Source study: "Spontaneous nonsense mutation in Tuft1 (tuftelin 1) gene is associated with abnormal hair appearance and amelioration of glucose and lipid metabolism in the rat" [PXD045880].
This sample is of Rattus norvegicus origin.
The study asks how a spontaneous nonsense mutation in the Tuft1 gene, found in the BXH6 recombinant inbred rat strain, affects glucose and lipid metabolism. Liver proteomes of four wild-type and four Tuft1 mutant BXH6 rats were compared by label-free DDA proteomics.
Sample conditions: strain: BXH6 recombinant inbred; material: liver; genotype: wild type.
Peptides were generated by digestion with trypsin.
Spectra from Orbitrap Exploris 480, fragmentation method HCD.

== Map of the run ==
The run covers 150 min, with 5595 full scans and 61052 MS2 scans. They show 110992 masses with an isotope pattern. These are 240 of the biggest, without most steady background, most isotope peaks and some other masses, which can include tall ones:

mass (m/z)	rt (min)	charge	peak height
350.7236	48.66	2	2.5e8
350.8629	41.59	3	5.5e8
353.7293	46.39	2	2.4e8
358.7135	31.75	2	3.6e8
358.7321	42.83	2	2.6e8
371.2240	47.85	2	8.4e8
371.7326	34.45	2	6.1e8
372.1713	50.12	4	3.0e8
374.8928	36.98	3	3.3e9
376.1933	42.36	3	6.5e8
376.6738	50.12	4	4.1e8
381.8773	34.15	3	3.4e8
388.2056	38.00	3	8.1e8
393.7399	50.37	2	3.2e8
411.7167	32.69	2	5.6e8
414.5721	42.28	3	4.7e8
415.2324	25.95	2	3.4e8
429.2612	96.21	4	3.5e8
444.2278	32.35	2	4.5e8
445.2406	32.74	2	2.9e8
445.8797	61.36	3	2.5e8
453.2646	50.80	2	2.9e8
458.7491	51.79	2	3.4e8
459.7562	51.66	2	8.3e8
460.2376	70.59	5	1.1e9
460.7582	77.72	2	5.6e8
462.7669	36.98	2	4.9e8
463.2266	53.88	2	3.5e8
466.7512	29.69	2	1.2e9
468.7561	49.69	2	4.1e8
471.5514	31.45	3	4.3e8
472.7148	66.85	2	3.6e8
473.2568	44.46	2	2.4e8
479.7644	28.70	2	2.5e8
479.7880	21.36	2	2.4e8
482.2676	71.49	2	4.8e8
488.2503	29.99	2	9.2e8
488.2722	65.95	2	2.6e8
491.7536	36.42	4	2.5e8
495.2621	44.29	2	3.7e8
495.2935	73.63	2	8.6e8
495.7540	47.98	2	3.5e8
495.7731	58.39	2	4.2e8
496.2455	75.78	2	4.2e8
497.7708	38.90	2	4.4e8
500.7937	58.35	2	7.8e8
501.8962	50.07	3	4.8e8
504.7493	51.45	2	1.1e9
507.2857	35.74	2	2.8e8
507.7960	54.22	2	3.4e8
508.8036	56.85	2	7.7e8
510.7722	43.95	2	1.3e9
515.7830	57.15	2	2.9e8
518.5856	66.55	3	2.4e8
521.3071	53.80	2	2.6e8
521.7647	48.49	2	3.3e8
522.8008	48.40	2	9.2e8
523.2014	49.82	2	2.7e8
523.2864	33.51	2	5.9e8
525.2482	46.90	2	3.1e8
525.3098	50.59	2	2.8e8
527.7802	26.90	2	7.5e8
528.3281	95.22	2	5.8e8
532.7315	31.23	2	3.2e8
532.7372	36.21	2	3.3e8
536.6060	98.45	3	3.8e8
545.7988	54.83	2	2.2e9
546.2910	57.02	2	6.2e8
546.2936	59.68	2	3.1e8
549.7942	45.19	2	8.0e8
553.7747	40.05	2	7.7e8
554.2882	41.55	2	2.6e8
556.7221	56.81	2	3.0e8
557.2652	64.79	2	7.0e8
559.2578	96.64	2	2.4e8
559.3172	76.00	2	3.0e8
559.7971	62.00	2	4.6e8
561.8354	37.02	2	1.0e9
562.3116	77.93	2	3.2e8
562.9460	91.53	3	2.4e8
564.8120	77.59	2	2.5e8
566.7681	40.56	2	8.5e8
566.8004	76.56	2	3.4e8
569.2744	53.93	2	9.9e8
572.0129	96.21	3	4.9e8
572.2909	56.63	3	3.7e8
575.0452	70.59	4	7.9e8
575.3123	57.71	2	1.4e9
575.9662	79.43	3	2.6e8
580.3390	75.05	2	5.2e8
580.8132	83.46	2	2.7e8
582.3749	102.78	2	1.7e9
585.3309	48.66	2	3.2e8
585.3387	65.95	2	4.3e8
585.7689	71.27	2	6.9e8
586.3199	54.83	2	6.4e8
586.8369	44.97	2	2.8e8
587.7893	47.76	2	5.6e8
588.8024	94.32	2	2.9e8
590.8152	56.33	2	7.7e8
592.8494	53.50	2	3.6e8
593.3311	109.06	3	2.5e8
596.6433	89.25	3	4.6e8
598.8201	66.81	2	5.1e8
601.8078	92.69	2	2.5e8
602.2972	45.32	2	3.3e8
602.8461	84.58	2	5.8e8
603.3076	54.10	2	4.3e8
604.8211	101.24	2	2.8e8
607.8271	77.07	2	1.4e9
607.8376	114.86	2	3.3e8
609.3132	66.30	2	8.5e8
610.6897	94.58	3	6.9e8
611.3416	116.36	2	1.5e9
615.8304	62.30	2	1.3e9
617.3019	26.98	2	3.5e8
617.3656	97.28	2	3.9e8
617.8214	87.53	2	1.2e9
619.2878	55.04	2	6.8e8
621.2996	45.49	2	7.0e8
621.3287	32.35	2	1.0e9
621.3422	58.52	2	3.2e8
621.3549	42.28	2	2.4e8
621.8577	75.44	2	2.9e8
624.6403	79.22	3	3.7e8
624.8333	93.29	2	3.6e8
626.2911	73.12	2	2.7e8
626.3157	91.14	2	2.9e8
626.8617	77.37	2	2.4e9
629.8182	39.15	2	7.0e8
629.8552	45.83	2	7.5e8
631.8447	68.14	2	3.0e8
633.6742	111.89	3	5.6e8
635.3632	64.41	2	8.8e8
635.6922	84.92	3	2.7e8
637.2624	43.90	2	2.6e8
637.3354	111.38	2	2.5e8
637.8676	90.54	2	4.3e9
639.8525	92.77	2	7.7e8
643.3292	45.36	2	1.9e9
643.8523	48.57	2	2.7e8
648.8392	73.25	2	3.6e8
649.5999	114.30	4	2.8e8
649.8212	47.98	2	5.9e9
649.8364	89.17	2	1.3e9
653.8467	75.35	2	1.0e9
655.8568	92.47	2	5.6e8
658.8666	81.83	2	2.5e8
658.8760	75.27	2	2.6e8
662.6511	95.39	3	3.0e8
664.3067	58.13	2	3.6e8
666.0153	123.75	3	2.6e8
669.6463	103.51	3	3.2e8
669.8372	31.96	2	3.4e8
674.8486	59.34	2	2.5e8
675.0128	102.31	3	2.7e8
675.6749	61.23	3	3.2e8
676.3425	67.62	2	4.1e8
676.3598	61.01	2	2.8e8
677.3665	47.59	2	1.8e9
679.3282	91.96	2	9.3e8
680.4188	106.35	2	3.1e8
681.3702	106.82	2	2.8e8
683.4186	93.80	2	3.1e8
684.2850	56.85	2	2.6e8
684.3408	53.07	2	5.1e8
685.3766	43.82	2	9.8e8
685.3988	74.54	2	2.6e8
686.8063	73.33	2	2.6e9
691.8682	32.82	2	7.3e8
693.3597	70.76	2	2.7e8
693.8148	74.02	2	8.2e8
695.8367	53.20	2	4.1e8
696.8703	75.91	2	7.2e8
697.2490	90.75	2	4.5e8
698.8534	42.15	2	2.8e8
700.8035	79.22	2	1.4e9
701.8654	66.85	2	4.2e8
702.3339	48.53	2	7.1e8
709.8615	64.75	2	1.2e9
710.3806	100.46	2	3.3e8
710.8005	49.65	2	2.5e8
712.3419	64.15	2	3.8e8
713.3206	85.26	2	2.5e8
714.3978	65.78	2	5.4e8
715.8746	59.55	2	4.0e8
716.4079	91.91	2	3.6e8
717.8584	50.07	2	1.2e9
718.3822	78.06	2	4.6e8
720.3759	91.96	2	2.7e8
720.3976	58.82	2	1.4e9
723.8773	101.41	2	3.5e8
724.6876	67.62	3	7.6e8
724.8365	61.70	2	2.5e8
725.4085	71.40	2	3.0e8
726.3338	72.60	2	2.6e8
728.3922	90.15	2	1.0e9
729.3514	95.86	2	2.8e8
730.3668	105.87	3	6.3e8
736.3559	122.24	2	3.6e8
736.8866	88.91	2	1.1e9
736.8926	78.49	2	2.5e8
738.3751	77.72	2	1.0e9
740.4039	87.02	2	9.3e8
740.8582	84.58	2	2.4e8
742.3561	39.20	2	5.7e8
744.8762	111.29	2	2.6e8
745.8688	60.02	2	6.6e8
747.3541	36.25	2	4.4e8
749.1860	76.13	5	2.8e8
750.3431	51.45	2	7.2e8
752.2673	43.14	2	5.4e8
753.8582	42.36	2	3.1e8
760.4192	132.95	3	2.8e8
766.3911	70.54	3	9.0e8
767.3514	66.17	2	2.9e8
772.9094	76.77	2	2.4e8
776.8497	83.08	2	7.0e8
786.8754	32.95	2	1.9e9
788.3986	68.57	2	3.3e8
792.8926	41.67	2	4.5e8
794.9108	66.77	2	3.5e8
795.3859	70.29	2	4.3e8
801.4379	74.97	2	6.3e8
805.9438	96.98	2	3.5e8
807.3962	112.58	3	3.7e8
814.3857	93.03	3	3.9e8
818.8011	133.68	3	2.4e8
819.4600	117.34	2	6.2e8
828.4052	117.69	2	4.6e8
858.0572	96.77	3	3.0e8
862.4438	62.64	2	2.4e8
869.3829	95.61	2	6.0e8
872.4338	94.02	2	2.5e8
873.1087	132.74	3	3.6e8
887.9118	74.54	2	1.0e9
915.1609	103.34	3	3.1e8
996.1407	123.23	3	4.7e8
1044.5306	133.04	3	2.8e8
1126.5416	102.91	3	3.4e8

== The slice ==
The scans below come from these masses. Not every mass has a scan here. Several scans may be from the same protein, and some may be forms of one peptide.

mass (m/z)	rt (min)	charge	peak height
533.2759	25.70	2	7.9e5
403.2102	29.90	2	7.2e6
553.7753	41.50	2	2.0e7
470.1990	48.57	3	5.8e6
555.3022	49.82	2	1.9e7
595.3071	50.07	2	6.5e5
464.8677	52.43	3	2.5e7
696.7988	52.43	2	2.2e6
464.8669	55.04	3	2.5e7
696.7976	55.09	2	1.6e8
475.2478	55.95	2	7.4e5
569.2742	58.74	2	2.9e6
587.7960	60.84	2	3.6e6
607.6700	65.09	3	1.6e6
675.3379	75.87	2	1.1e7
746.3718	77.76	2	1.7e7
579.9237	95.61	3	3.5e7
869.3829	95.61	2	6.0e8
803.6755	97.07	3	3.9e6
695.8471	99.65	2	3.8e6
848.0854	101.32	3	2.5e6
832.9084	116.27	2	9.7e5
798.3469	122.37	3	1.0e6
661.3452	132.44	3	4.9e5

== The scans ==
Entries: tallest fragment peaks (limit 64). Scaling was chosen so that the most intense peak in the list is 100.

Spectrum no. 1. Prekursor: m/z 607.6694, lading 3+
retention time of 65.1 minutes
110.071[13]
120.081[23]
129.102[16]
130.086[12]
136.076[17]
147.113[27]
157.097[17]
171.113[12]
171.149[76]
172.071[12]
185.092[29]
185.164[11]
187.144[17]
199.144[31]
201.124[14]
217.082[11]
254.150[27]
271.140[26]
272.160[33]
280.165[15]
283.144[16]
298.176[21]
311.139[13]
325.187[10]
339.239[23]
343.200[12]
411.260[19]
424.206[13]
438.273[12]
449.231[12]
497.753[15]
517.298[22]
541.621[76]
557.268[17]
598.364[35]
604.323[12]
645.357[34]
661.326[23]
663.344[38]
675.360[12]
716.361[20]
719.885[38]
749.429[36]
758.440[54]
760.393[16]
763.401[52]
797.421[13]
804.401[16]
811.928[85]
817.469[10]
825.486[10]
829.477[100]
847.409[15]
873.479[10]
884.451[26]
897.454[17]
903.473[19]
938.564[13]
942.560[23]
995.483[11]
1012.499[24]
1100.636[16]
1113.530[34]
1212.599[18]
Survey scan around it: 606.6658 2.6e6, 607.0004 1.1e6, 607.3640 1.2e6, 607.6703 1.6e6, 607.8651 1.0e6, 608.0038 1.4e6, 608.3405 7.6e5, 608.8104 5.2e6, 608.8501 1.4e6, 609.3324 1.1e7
Assigned peaks:
mz,ion
110.07,H immonium
171.15,a2
199.14,b2
280.17,int(PSL-H2O)
298.18,int(PSL)
411.26,int(PSLL)
449.23,y8++
541.62,y15+++
557.27,y10++
645.36,b12++
661.33,y6
663.34,y12++
719.89,y13++
760.39,y7
763.40,y14++
811.93,y15++
897.45,y8
1113.53,y10
1212.60,y11
Proposed peptide: VVPSLLVTDHVENSGVR
Estimated confidence: secure, 99%
From: Desmoglein 2 (Dsg2, A0A8I6AG90)

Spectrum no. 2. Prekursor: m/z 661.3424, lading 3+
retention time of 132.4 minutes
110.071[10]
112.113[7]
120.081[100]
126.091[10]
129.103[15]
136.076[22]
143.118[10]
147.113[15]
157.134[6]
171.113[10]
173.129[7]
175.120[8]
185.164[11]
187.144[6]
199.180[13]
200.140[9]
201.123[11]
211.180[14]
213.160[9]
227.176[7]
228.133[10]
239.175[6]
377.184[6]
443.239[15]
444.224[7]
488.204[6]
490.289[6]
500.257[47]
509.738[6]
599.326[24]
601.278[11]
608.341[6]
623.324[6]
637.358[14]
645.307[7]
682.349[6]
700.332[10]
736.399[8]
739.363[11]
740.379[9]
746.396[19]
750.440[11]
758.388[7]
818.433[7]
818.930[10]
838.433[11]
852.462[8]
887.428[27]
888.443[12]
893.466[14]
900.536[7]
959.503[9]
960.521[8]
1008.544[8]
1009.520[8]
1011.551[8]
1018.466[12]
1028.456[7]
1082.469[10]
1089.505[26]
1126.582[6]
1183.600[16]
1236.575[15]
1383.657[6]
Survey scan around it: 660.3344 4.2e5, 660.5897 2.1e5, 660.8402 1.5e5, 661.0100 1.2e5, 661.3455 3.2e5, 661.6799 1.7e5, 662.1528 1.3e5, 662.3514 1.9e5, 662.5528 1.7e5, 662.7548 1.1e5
Assigned peaks:
mz,ion
120.08,F immonium
129.10,y1-H2O
147.11,y1
201.12,a2
490.29,y4
601.28,b6
637.36,y5
682.35,b7-H2O
750.44,y6
838.43,b9-H2O
1011.55,y9
1126.58,y10
1183.60,y11
Proposed peptide: LDSGEVVVGDGGFLFTLEK
Estimated confidence: probable, 90%
From: S-methylmethionine--homocysteine S-methyltransferase BHMT2 (Bhmt2, Q68FT5)

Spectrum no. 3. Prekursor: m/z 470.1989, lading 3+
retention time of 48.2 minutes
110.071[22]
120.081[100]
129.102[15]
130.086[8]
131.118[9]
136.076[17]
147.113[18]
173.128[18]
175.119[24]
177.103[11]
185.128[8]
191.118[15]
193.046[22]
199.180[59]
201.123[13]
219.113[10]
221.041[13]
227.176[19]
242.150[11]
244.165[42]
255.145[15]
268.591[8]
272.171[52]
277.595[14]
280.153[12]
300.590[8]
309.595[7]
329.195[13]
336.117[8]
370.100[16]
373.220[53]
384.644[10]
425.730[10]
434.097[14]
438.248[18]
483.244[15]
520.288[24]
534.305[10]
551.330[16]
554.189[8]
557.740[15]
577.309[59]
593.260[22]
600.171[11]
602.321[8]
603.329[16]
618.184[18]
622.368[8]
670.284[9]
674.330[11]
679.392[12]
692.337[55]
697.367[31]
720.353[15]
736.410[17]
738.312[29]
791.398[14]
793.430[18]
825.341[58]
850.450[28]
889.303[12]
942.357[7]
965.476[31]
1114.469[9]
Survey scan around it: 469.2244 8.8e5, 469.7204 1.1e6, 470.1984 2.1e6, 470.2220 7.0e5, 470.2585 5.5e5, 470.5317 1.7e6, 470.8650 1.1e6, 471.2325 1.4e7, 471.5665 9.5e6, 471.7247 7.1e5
Assigned peaks:
mz,ion
110.07,H immonium
120.08,F immonium
175.12,y1
255.15,y2-NH3
272.17,y2
280.15,y5-H2O++
300.59,b5-H2O++
309.60,b5++
370.10,b3-CH4SO
373.22,y3
434.10,b3
520.29,y4
554.19,b5-CH4SO
577.31,y5
600.17,b5-H2O
618.18,b5
674.33,y6-H2O
692.34,y6
791.40,y7
889.30,b8
Proposed peptide: M(ox)C(mmts)HPSVDGFTPR
Estimated confidence: secure, 99%
From: Carbamoyl-phosphate synthase [ammonia], mitochondrial (Cps1, P07756)

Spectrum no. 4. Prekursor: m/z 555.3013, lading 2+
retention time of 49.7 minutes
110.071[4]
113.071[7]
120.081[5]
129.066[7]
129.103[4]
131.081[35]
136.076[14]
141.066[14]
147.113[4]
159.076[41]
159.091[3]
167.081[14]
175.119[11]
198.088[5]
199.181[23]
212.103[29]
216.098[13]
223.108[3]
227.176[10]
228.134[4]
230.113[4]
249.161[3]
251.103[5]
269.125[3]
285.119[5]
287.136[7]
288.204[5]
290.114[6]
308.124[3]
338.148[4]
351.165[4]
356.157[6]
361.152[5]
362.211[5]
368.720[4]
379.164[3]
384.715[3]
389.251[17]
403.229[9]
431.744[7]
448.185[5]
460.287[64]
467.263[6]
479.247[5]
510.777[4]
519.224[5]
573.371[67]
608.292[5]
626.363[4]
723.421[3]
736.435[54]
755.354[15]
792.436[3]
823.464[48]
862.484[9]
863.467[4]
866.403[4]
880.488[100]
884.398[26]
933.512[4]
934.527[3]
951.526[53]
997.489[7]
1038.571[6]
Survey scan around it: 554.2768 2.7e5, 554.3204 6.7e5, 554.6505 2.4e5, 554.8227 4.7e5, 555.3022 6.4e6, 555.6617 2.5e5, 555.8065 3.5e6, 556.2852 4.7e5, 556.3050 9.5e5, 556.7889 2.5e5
Assigned peaks:
mz,ion
129.07,int(AG)
131.08,a2
136.08,Y immonium
141.07,b2-H2O
159.08,b2
175.12,y1
198.09,int(SAG-H2O)
212.10,b3-H2O
216.10,int(SAG)
223.11,int(SY-CO)
230.11,b3
251.10,int(SY)
269.13,b4-H2O
287.14,b4
288.20,y2
290.11,int(GSY-H2O)
308.12,int(GSY)
356.16,b5-H2O
368.72,y6++
379.16,int(AGSY)
389.25,y3
403.23,y7-H2O++
431.74,y8-H2O++
460.29,y4
467.26,y9-H2O++
510.78,y10-H2O++
519.22,b6-H2O
573.37,y5
736.44,y6
823.46,y7
862.48,y8-H2O
863.47,y8-NH3
880.49,y8
933.51,y9-H2O
951.53,y9
Proposed peptide: ASAGSYIATIR
Estimated confidence: secure, 99%
From: Proteasome subunit beta type-8 (Psmb8, P28064)

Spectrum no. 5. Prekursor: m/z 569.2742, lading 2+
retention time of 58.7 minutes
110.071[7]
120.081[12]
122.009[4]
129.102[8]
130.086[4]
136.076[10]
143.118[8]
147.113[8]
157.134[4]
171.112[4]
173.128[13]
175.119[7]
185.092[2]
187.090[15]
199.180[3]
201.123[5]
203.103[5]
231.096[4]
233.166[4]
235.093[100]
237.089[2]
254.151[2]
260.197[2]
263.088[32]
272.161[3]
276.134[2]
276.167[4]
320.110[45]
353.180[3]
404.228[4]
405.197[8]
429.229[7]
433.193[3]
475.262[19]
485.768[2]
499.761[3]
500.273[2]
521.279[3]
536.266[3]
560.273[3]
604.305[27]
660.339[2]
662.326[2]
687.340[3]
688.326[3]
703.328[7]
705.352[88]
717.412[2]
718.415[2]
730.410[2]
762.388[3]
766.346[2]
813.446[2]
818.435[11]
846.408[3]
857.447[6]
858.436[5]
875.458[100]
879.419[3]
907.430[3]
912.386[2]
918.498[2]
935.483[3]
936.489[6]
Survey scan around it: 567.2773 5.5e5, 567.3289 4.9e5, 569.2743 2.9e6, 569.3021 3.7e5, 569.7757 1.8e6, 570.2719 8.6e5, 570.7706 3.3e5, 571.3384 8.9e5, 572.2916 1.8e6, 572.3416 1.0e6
Assigned peaks:
mz,ion
122.01,a1
143.12,int(LG-CO)
171.11,int(LG)
175.12,y1
203.10,int(TE-CO)
231.10,int(TE)
235.09,a2
254.15,int(GLT-H2O)
263.09,b2
272.16,int(GLT)
276.17,y2
320.11,b3
353.18,y6++
404.23,y3
405.20,a4
429.23,y8-H2O++
433.19,b4
475.26,y4
485.77,y9-H2O++
560.27,p-H2O++
604.31,y5
687.34,y6-H2O
688.33,y6-NH3
705.35,y6
818.44,y7
857.45,y8-H2O
858.44,y8-NH3
875.46,y8
Proposed peptide: C(mmts)LGLTEAQTR
Estimated confidence: secure, 99%
From: Carbamoyl-phosphate synthase [ammonia], mitochondrial (Cps1, P07756)

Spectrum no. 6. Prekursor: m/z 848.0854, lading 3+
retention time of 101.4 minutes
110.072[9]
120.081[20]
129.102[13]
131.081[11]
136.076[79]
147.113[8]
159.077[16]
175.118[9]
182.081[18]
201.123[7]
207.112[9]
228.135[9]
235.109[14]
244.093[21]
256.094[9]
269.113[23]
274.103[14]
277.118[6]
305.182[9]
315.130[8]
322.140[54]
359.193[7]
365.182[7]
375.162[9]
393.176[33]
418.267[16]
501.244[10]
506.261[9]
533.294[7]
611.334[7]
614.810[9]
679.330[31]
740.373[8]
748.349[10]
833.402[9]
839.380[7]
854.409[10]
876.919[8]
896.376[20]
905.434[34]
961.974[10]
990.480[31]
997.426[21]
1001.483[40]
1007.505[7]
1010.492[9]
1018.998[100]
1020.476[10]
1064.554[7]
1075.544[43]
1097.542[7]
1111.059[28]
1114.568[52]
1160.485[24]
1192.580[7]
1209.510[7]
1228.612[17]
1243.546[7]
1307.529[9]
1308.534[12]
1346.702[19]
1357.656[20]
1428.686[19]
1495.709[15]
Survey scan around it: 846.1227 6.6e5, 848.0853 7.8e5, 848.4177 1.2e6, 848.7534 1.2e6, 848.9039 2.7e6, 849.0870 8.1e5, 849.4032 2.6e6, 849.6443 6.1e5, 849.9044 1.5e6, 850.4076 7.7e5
Assigned peaks:
mz,ion
129.10,y1-H2O
131.08,a2
136.08,Y immonium
147.11,y1
159.08,b2
201.12,y4-NH3++
207.11,int(AY-CO)
228.14,int(LGG)
235.11,int(AY)
305.18,y3
322.14,b3
359.19,int(KET)
365.18,a4
375.16,b4-H2O
393.18,b4
418.27,y4
506.26,b5
533.29,y5
748.35,y13++
833.40,y15++
876.92,y16++
905.43,y17++
961.97,y18++
990.48,y19++
1007.51,y9
1010.49,y20-NH3++
1019.00,y20++
1075.54,y21++
1111.06,y22++
1192.58,y23++
1346.70,y12
1495.71,y13
Proposed peptide: SAYALGGLGSGIC(mmts)PNKETLMDLGTK
Estimated confidence: secure, 99%
From: Carbamoyl-phosphate synthase [ammonia], mitochondrial (Cps1, P07756)
Probably co-isolated: GTDIM(ox)YTGTLDC(mmts)WR, charge 2, m/z 847.36; its peaks: y1 175.12, b3 274.10, y7 896.38, y8 997.43, y9 1160.49, y10 1307.53

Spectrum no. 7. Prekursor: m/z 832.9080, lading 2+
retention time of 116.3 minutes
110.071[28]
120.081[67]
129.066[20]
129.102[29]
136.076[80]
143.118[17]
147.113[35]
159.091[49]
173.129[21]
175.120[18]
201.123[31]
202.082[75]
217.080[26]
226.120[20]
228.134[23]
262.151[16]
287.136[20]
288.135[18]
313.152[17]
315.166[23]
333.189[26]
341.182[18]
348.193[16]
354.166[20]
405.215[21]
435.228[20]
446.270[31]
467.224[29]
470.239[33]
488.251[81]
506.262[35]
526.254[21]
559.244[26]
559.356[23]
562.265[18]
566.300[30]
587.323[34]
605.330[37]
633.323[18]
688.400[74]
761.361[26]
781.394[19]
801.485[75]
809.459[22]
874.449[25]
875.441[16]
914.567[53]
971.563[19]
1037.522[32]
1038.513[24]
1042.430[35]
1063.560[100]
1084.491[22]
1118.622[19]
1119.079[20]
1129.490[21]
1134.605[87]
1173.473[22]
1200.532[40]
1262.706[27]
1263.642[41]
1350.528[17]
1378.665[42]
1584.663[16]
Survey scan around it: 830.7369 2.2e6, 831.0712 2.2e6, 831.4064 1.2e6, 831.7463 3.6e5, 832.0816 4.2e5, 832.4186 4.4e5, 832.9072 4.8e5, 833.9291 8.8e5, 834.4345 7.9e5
Assigned peaks:
mz,ion
129.07,b2
175.12,y1
262.15,y2
287.14,b4
333.19,y3
446.27,y4
559.36,y5
688.40,y6
801.49,y7
914.57,y8
1063.56,y9
1134.61,y10
1263.64,y11
1378.67,y12
Proposed peptide: GAGTDEAC(mmts)LIEILASR
Estimated confidence: secure, 99%
From: Annexin (Anxa11, F7FLB7)

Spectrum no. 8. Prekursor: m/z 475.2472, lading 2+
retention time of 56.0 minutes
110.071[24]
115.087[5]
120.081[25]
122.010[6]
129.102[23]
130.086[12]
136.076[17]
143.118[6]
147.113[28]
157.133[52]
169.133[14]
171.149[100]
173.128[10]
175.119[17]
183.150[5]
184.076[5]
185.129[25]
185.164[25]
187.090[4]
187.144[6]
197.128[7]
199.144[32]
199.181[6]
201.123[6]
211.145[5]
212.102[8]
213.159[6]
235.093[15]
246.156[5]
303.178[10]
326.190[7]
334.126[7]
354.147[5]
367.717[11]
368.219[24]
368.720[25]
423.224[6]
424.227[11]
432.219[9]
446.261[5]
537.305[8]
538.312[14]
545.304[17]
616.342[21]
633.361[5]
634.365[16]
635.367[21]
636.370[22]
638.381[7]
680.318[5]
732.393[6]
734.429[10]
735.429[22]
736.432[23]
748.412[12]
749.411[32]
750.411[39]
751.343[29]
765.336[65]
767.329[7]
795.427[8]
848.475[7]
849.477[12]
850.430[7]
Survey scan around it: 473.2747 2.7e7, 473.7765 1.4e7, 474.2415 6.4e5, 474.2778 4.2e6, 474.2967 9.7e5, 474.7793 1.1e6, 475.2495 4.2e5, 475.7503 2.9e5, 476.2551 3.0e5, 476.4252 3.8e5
Assigned peaks:
mz,ion
129.10,y1-H2O
130.09,y1-NH3
147.11,y1
171.15,a2
199.14,b2
680.32,y6
751.34,y7
850.43,y8
Proposed peptide: VVAVDC(mmts)GIK
Estimated confidence: secure, 99%
From: Carbamoyl-phosphate synthase [ammonia], mitochondrial (Cps1, P07756)

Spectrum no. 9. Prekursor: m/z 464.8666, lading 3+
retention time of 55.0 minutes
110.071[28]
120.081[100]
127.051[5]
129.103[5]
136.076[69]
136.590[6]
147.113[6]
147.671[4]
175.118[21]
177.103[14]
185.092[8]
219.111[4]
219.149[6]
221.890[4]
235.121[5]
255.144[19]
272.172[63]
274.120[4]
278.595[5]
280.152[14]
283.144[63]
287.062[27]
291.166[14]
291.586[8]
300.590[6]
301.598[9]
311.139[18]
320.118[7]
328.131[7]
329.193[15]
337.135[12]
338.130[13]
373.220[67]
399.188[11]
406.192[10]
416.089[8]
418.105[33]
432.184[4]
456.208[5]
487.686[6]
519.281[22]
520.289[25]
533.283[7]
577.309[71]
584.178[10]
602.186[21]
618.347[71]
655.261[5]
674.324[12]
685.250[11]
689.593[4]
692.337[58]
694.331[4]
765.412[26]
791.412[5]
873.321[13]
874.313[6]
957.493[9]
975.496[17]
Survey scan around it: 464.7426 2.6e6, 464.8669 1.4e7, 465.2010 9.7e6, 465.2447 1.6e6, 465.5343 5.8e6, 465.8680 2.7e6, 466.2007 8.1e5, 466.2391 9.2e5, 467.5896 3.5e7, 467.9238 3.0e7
Against scan 3, the neutral mass is about 16.00 Da lighter. Recurring here: scan 3's y1, y2, y3, y4, y5, y6 and y7. Moved by the same mass, divided by the ion's charge: scan 3's b3 to 418.11, b5 to 602.19, b5++ to 301.60.
Assigned peaks:
mz,ion
110.07,H immonium
120.08,F immonium
136.59,y2++
175.12,y1
185.09,int(PS)
235.12,int(HP)
255.14,y2-NH3
272.17,y2
280.15,y5-H2O++
287.06,int(C(mmts)H)
301.60,b5++
373.22,y3
399.19,int(PSVD)
418.11,b3
456.21,int(PSVDG)
520.29,y4
577.31,y5
584.18,b5-H2O
602.19,b5
674.32,y6-H2O
692.34,y6
791.41,y7
957.49,y9-H2O
975.50,y9
Proposed peptide: MC(mmts)HPSVDGFTPR
Estimated confidence: secure, 99%
From: Carbamoyl-phosphate synthase [ammonia], mitochondrial (Cps1, P07756)

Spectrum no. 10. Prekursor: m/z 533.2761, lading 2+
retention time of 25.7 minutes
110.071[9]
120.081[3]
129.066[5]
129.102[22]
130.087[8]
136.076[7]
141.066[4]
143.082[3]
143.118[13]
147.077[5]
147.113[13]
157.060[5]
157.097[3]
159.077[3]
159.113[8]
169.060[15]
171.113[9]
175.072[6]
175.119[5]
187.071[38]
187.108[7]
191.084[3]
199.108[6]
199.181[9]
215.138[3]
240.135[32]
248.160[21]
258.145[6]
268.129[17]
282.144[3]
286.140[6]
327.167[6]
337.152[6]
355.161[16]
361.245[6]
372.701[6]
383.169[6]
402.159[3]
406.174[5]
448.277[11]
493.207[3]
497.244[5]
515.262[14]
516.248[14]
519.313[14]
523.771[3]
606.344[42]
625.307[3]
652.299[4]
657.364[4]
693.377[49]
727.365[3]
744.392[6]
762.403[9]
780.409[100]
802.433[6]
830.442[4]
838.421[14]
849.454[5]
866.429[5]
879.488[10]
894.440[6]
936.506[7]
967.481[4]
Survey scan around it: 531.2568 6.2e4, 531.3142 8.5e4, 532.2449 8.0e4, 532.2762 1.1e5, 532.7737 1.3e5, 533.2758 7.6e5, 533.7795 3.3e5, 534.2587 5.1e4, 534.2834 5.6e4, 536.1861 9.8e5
Assigned peaks:
mz,ion
129.10,y1-H2O
130.09,y1-NH3
147.08,int(SS-CO)
147.11,y1
157.06,int(SS-H2O)
157.10,int(GV)
159.08,a2
159.11,int(VS-CO)
169.06,b2-H2O
175.07,int(SS)
187.07,b2
187.11,int(VS)
215.14,int(IT)
248.16,y2
258.15,a3
268.13,b3-H2O
286.14,b3
355.16,b4-H2O
361.25,y3
448.28,y4
519.31,y5
606.34,y6
693.38,y7
762.40,y8-H2O
780.41,y8
936.51,y10
Proposed peptide: EGVSSSASITK
Estimated confidence: secure, 99%
From: Desmoglein 2 (Dsg2, A0A8I6AG90)

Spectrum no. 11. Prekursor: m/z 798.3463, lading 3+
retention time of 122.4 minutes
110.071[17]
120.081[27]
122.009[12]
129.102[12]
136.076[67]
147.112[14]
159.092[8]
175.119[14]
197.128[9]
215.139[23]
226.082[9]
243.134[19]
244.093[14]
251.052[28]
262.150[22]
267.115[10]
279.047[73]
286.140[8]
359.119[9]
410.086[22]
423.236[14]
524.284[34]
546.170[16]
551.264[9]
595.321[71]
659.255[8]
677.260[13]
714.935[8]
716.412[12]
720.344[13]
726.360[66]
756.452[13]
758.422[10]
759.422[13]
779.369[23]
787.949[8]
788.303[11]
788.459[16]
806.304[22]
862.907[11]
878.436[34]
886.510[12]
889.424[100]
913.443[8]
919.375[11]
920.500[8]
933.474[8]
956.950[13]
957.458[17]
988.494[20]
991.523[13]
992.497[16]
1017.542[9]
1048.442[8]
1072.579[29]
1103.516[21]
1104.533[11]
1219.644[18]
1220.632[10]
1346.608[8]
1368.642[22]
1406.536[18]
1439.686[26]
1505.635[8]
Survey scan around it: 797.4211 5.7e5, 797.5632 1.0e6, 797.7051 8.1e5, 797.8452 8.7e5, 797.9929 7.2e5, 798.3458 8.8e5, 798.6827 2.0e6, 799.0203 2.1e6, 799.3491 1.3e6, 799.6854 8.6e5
Assigned peaks:
mz,ion
110.07,H immonium
120.08,F immonium
122.01,a1
129.10,y1-H2O
147.11,y1
226.08,int(GEG-H2O)
244.09,int(GEG)
251.05,a2
279.05,b2
286.14,int(GEV)
410.09,b3
423.24,int(IHTA)
716.41,y6
720.34,y13++
862.91,y16++
886.51,y8
913.44,y17++
956.95,y18++
957.46,y18++ 13C
1072.58,y10
1219.64,y11
1368.64,y12
1439.69,y13
Proposed peptide: C(mmts)EMASTGEVAC(mmts)FGEGIHTAFLK
Estimated confidence: secure, 99%
From: Carbamoyl-phosphate synthase [ammonia], mitochondrial (Cps1, P07756)

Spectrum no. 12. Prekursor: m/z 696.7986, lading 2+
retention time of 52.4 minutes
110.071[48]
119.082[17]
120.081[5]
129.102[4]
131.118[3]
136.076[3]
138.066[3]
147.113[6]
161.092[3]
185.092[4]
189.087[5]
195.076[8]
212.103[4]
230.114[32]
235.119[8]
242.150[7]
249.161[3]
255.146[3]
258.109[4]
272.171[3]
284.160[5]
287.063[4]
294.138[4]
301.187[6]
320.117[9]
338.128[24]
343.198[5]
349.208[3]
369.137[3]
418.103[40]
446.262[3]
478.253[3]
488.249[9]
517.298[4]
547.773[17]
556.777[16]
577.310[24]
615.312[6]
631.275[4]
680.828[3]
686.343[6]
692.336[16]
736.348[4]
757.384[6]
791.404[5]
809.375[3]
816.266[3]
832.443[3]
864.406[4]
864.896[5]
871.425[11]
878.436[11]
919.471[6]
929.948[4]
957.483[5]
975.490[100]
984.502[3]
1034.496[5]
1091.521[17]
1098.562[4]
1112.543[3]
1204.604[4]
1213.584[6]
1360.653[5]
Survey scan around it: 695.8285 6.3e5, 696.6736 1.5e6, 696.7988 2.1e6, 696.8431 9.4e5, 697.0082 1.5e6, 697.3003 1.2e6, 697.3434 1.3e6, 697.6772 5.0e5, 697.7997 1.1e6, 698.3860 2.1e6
Same neutral mass as scan 9, at another charge, but 3 min earlier. Recurring here: that scan's b3, y2, y5, y6, y7 and y9.
Assigned peaks:
mz,ion
110.07,H immonium
120.08,F immonium
185.09,int(PS)
235.12,int(HP)
255.15,y2-NH3
272.17,y2
284.16,int(PSV)
287.06,int(C(mmts)H)
418.10,b3
488.25,y9++
547.77,y10-H2O++
556.78,y10++
577.31,y5
631.28,y11++
692.34,y6
791.40,y7
878.44,y8
957.48,y9-H2O
975.49,y9
1112.54,y10
Proposed peptide: MC(mmts)HPSVDGFTPR
Estimated confidence: secure, 99%
From: Carbamoyl-phosphate synthase [ammonia], mitochondrial (Cps1, P07756)

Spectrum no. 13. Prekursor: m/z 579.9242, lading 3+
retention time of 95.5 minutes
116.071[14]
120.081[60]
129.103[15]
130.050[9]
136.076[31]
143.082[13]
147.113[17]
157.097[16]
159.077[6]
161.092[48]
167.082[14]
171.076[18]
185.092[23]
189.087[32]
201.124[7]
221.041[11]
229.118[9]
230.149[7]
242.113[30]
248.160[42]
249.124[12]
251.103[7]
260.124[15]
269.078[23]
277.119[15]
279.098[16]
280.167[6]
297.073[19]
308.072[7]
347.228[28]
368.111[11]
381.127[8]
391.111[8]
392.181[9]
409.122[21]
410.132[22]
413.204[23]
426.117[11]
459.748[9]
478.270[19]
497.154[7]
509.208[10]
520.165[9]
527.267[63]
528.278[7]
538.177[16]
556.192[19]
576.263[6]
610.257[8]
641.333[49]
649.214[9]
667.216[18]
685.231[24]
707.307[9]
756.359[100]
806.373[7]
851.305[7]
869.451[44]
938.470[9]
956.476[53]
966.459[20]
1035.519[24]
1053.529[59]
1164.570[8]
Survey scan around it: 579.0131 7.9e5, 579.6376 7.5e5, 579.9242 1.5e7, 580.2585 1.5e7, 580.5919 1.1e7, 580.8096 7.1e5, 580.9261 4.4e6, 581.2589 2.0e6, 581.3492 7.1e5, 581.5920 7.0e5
Assigned peaks:
mz,ion
116.07,y2-NH3++
120.08,F immonium
129.10,y1-H2O
136.08,Y immonium
147.11,y1
157.10,int(PS-CO)
159.08,int(SA)
161.09,a2
167.08,int(PS-H2O)
171.08,b2-H2O
185.09,int(PS)
189.09,b2
201.12,int(SL)
221.04,int(AC(mmts))
229.12,int(LD)
230.15,y2-H2O
242.11,b3-H2O
248.16,y2
249.12,int(FE-CO)
251.10,int(DY-CO)
260.12,b3
269.08,int(C(mmts)F-CO)
277.12,int(FE)
279.10,int(DY)
297.07,int(C(mmts)F)
308.07,int(SAC(mmts))
347.23,y3
368.11,int(AC(mmts)F)
381.13,a4
391.11,b4-H2O
392.18,int(LDY)
409.12,b4
413.20,int(PSLD)
426.12,int(C(mmts)FE)
478.27,y4
497.15,int(AC(mmts)FE)
509.21,int(DYMV)
527.27,y9++
538.18,b5-H2O
556.19,b5
576.26,int(PSLDY)
641.33,y5
667.22,b6-H2O
685.23,b6
707.31,int(PSLDYM)
756.36,y6
851.31,b8-H2O
869.45,y7
938.47,y8-H2O
956.48,y8
1035.52,y9-H2O
1053.53,y9
1164.57,y10-H2O
Proposed peptide: TSAC(mmts)FEPSLDYMVTK
Estimated confidence: secure, 99%
From: Carbamoyl-phosphate synthase [ammonia], mitochondrial (Cps1, P07756)

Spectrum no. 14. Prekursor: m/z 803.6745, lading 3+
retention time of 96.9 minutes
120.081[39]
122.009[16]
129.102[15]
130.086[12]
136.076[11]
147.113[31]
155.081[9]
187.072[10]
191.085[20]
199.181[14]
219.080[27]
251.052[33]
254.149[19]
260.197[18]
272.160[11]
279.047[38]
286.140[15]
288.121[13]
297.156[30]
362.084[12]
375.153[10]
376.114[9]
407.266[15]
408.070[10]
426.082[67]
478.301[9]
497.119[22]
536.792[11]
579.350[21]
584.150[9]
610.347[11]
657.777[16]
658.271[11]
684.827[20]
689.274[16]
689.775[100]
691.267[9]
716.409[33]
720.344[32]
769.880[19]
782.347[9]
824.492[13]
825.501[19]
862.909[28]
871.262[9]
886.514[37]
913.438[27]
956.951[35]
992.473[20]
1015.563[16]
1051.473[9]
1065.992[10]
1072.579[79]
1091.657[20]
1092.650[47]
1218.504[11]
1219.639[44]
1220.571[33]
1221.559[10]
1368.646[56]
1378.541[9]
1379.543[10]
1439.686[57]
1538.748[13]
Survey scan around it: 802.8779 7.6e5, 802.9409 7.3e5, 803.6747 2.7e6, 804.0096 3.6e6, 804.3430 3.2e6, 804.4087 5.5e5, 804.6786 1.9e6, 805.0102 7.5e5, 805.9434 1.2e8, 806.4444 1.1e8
Compared with scan 11, the neutral mass is about 15.98 Da heavier. Recurring here: scan 11's y10, y11, y12, y13, y13++, y16++, y17++ and y18++. Shifted by that mass: scan 11's b3 to 426.08.
Assigned peaks:
mz,ion
120.08,F immonium
122.01,a1
129.10,y1-H2O
130.09,y1-NH3
147.11,y1
187.07,int(GE)
191.09,int(M(ox)A-CO)
219.08,int(M(ox)A)
251.05,a2
260.20,y2
279.05,b2
286.14,int(GEV)
288.12,int(TGE)
362.08,b3-CH4SO
375.15,int(STGE)
407.27,y3
408.07,b3-H2O
426.08,b3
478.30,y4
497.12,b4
536.79,y10++
579.35,y5
584.15,b5
684.83,y12++
716.41,y6
720.34,y13++
769.88,y14++
862.91,y16++
871.26,b8
886.51,y8
913.44,y17++
956.95,y18++
992.47,y19++
1015.56,y9
1065.99,y20++
1072.58,y10
1219.64,y11
1368.65,y12
1439.69,y13
1538.75,y14
Proposed peptide: C(mmts)EM(ox)ASTGEVAC(mmts)FGEGIHTAFLK
Estimated confidence: secure, 99%
From: Carbamoyl-phosphate synthase [ammonia], mitochondrial (Cps1, P07756)

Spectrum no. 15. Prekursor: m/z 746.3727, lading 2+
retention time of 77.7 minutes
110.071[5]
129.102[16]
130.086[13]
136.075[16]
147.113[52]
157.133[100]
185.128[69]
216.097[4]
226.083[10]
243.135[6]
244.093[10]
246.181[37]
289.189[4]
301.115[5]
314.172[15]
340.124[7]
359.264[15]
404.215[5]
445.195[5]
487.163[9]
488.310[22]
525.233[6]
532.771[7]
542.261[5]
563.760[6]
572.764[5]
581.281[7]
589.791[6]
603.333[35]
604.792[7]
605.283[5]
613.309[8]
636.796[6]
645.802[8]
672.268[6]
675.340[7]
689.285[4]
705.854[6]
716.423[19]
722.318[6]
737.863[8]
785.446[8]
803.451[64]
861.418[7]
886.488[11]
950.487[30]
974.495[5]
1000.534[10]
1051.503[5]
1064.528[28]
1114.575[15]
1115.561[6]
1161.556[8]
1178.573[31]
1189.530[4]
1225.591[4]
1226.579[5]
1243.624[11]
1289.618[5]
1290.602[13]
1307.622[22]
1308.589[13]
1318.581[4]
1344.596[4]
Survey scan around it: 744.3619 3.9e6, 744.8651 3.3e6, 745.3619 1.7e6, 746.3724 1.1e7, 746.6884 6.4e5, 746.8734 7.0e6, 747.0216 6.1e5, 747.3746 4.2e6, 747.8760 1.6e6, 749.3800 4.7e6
Assigned peaks:
mz,ion
129.10,y1-H2O
130.09,y1-NH3
147.11,y1
157.13,a2
185.13,b2
216.10,int(EN-CO)
226.08,int(EN-H2O)
243.14,int(LE)
244.09,int(EN)
246.18,y2
314.17,b3
359.26,y3
445.20,int(SLDE)
488.31,y4
525.23,b5-NH3
532.77,y9++
542.26,b5
581.28,y10-NH3++
589.79,y10++
603.33,y5
645.80,y11-NH3++
672.27,b6-NH3
689.29,b6
716.42,y6
737.86,p-NH3++
785.45,y7-H2O
803.45,y7
886.49,y8-CH4SO
950.49,y8
1000.53,y9-CH4SO
1064.53,y9
1114.58,y10-CH4SO
1161.56,y10-NH3
1178.57,y10
1243.62,y11-CH4SO
1289.62,y11-H2O
1290.60,y11-NH3
1307.62,y11
Proposed peptide: ALENNM(ox)SLDEIVK
Estimated confidence: secure, 99%
From: Carbamoyl-phosphate synthase [ammonia], mitochondrial (Cps1, P07756)

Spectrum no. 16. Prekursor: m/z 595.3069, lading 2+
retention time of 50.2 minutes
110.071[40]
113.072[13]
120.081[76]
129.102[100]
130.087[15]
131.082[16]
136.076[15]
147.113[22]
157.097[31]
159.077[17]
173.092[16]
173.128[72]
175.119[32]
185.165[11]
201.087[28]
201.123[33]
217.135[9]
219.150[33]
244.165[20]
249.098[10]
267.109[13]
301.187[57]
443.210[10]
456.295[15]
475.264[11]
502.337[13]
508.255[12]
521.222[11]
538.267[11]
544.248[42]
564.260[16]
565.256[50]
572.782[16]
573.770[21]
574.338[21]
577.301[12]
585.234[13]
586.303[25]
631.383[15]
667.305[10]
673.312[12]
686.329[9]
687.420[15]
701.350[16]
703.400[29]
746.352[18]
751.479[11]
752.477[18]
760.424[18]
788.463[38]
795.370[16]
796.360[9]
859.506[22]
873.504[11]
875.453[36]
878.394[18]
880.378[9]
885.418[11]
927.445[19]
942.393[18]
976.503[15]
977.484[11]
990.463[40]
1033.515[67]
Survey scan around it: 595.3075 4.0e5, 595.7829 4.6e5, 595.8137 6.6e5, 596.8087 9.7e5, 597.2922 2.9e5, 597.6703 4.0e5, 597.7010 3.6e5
Assigned peaks:
mz,ion
129.10,a2
157.10,b2
175.12,y1
502.34,y4
508.26,y9-H2O++
586.30,p-H2O++
631.38,y5
760.42,y6
875.45,y7
976.50,y8
1033.52,y9
Proposed peptide: GVGTDEETLIR
Estimated confidence: secure, 99%
From: a variant or close relative of Annexin (Anxa11, F7FLB7)

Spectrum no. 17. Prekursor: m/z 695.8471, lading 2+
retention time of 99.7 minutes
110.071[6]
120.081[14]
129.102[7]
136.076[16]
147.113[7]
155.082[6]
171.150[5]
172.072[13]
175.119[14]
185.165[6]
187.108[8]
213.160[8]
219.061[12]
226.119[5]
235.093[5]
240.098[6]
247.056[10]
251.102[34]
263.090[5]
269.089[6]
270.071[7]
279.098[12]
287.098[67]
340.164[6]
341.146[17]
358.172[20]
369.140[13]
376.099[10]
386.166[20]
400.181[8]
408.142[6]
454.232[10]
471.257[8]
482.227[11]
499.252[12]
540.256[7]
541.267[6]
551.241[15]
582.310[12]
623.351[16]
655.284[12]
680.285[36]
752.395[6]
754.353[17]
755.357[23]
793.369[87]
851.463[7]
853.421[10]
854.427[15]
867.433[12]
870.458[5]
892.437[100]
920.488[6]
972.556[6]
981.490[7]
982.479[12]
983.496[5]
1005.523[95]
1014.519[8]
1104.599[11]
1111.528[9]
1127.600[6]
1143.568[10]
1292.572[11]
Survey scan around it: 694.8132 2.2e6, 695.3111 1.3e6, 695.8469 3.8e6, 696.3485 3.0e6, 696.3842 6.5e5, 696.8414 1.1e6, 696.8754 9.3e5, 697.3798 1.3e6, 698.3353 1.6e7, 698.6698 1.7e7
Assigned peaks:
mz,ion
172.07,b2
175.12,y1
185.17,int(VL-CO)
213.16,int(VL)
269.09,b3-H2O
270.07,b3-NH3
287.10,b3
358.17,a4
369.14,b4-NH3
386.17,b4
471.26,a5
482.23,b5-NH3
499.25,b5
551.24,y4
680.29,y5
793.37,y6
892.44,y7
1005.52,y8
1104.60,y9
Proposed peptide: GNDVLVIEC(mmts)NLR
Estimated confidence: secure, 99%
From: Carbamoyl-phosphate synthase [ammonia], mitochondrial (Cps1, P07756)
Probably co-isolated: DYEQVVDMFSR, charge 2, m/z 694.81; its peaks: b2 279.10, b3 408.14, y4 540.26, y5 655.28, y6 754.35, y7 853.42

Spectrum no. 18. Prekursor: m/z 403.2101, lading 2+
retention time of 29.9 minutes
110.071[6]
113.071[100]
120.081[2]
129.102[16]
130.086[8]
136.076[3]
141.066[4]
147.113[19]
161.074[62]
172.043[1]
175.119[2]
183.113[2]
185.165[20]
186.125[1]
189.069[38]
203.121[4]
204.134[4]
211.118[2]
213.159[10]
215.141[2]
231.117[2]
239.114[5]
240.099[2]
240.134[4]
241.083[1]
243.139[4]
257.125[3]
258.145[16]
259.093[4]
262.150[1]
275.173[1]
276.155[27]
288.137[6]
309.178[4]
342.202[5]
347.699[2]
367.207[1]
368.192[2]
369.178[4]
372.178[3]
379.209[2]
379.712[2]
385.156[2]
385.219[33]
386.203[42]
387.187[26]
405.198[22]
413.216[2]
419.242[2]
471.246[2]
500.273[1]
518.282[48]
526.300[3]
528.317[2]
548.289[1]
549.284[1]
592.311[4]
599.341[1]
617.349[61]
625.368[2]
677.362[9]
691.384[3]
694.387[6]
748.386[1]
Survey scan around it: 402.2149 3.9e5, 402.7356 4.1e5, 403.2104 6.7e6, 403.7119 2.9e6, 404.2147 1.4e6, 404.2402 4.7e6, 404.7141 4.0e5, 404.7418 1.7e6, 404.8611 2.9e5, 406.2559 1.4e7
Assigned peaks:
mz,ion
129.10,y1-H2O
130.09,y1-NH3
147.11,y1
161.07,a2
185.17,int(VI-CO)
189.07,b2
203.12,int(MV-CO)
213.16,int(VI)
231.12,int(MV)
241.08,int(EE-H2O)
258.15,y2-H2O
259.09,int(EE)
276.16,y2
288.14,b3
309.18,y5++
342.20,int(VIE)
372.18,int(IEE)
387.19,y3-H2O
405.20,y3
471.25,int(VIEE)
500.27,y4-H2O
518.28,y4
599.34,y5-H2O
617.35,y5
748.39,y6
Proposed peptide: GMVIEEK
Estimated confidence: secure, 99%
From: Phosphopantothenate--cysteine ligase (Ppcs, D4A6X7)

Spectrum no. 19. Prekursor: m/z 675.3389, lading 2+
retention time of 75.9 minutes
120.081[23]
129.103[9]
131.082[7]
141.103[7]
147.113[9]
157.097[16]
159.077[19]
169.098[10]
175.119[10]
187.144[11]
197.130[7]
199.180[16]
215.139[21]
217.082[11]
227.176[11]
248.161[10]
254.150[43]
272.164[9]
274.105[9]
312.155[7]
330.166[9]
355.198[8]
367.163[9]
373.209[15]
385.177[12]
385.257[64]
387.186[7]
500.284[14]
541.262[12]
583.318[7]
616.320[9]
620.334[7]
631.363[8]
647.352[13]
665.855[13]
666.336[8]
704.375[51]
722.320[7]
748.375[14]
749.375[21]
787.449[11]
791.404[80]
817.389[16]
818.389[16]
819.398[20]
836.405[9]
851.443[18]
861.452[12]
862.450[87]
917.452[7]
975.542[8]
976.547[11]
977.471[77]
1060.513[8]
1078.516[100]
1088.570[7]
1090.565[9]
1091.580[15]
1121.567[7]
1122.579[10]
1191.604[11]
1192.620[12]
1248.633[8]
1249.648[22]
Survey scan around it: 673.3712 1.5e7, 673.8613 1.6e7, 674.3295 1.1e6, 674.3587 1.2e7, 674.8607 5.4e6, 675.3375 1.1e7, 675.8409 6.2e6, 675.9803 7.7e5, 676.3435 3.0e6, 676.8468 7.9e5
Assigned peaks:
mz,ion
120.08,F immonium
131.08,a2
159.08,b2
175.12,y1
187.14,int(TI-CO)
197.13,int(TI-H2O)
215.14,int(TI)
217.08,int(TD)
254.15,b3-H2O
272.16,b3
274.11,int(DAS)
312.16,int(ITD-H2O)
330.17,int(ITD)
355.20,b4-H2O
373.21,b4
385.26,y3
500.28,y4
541.26,b6-H2O
647.35,y5
666.34,p-H2O++
704.38,y6
791.40,y7
862.45,y8
977.47,y9
1060.51,y10-H2O
1078.52,y10
1191.60,y11
Proposed peptide: GTITDASGFDPLR
Estimated confidence: secure, 99%
From: Annexin (Anxa11, F7FLB7)

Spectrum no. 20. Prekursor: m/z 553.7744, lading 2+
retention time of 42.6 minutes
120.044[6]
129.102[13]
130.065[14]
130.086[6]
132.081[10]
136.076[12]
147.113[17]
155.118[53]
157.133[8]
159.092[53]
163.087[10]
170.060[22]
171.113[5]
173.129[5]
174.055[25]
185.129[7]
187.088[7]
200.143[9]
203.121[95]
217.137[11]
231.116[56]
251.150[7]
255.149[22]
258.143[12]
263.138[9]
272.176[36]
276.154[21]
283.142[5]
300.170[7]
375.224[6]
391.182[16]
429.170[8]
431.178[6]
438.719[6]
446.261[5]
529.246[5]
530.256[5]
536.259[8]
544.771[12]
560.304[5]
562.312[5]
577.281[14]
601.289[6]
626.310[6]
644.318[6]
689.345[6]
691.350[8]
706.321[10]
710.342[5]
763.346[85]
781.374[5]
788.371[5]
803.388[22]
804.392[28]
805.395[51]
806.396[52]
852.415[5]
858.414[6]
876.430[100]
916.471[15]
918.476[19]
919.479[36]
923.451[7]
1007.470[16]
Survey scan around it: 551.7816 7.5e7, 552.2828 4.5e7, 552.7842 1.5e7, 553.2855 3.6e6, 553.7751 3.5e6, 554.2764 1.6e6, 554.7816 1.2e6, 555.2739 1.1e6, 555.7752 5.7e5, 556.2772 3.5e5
Assigned peaks:
mz,ion
129.10,y1-H2O
130.09,y1-NH3
147.11,y1
171.11,int(IG)
203.12,a2
231.12,b2
258.14,y2-H2O
276.15,y2
391.18,y3
431.18,int(ESVD)
438.72,y8++
544.77,p-H2O++
577.28,y5
706.32,y6
763.35,y7
858.41,y8-H2O
876.43,y8
1007.47,y9
Proposed peptide: VMIGESVDEK
Estimated confidence: secure, 99%
From: Carbamoyl-phosphate synthase [ammonia], mitochondrial (Cps1, P07756)

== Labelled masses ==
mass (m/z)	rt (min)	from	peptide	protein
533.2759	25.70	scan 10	EGVSSSASITK	Dsg2
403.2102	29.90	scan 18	GMVIEEK	Ppcs
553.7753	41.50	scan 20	VMIGESVDEK	Cps1
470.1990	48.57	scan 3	M(ox)C(mmts)HPSVDGFTPR	Cps1
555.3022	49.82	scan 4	ASAGSYIATIR	Psmb8
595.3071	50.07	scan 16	GVGTDEETLIR	a variant or close relative of Anxa11
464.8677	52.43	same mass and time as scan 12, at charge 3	MC(mmts)HPSVDGFTPR	Cps1
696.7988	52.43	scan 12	MC(mmts)HPSVDGFTPR	Cps1
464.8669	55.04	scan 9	MC(mmts)HPSVDGFTPR	Cps1
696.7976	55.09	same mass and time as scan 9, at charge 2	MC(mmts)HPSVDGFTPR	Cps1
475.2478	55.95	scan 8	VVAVDC(mmts)GIK	Cps1
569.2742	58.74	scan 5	C(mmts)LGLTEAQTR	Cps1
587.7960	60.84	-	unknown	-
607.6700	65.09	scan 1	VVPSLLVTDHVENSGVR	Dsg2
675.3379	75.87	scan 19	GTITDASGFDPLR	Anxa11
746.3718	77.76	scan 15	ALENNM(ox)SLDEIVK	Cps1
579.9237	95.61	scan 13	TSAC(mmts)FEPSLDYMVTK	Cps1
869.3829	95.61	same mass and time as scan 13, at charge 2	TSAC(mmts)FEPSLDYMVTK	Cps1
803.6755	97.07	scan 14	C(mmts)EM(ox)ASTGEVAC(mmts)FGEGIHTAFLK	Cps1
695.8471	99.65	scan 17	GNDVLVIEC(mmts)NLR	Cps1
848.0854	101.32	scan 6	SAYALGGLGSGIC(mmts)PNKETLMDLGTK	Cps1
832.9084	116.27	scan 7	GAGTDEAC(mmts)LIEILASR	Anxa11
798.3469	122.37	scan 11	C(mmts)EMASTGEVAC(mmts)FGEGIHTAFLK	Cps1
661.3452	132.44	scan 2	LDSGEVVVGDGGFLFTLEK	Bhmt2

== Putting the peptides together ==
- Scans 1 and 10: 2 peptides of Desmoglein 2 (Dsg2, A0A8I6AG90). These scans cover residues 676-692 and 709-719 of its 1131 residues.
- Scans 3, 5, 6, 8, 9, 11, 12, 13, 14, 15, 17 and 20: 9 peptides of Carbamoyl-phosphate synthase [ammonia], mitochondrial (Cps1, P07756). These scans cover residues 220-228, 588-612, 758-772, 815-826, 857-869, 920-929, 1248-1259, 1282-1291 and 1327-1348 of its 1500 residues.
- Scans 7, 16 and 19: 3 peptides of Annexin (Anxa11, F7FLB7) or of its close relatives.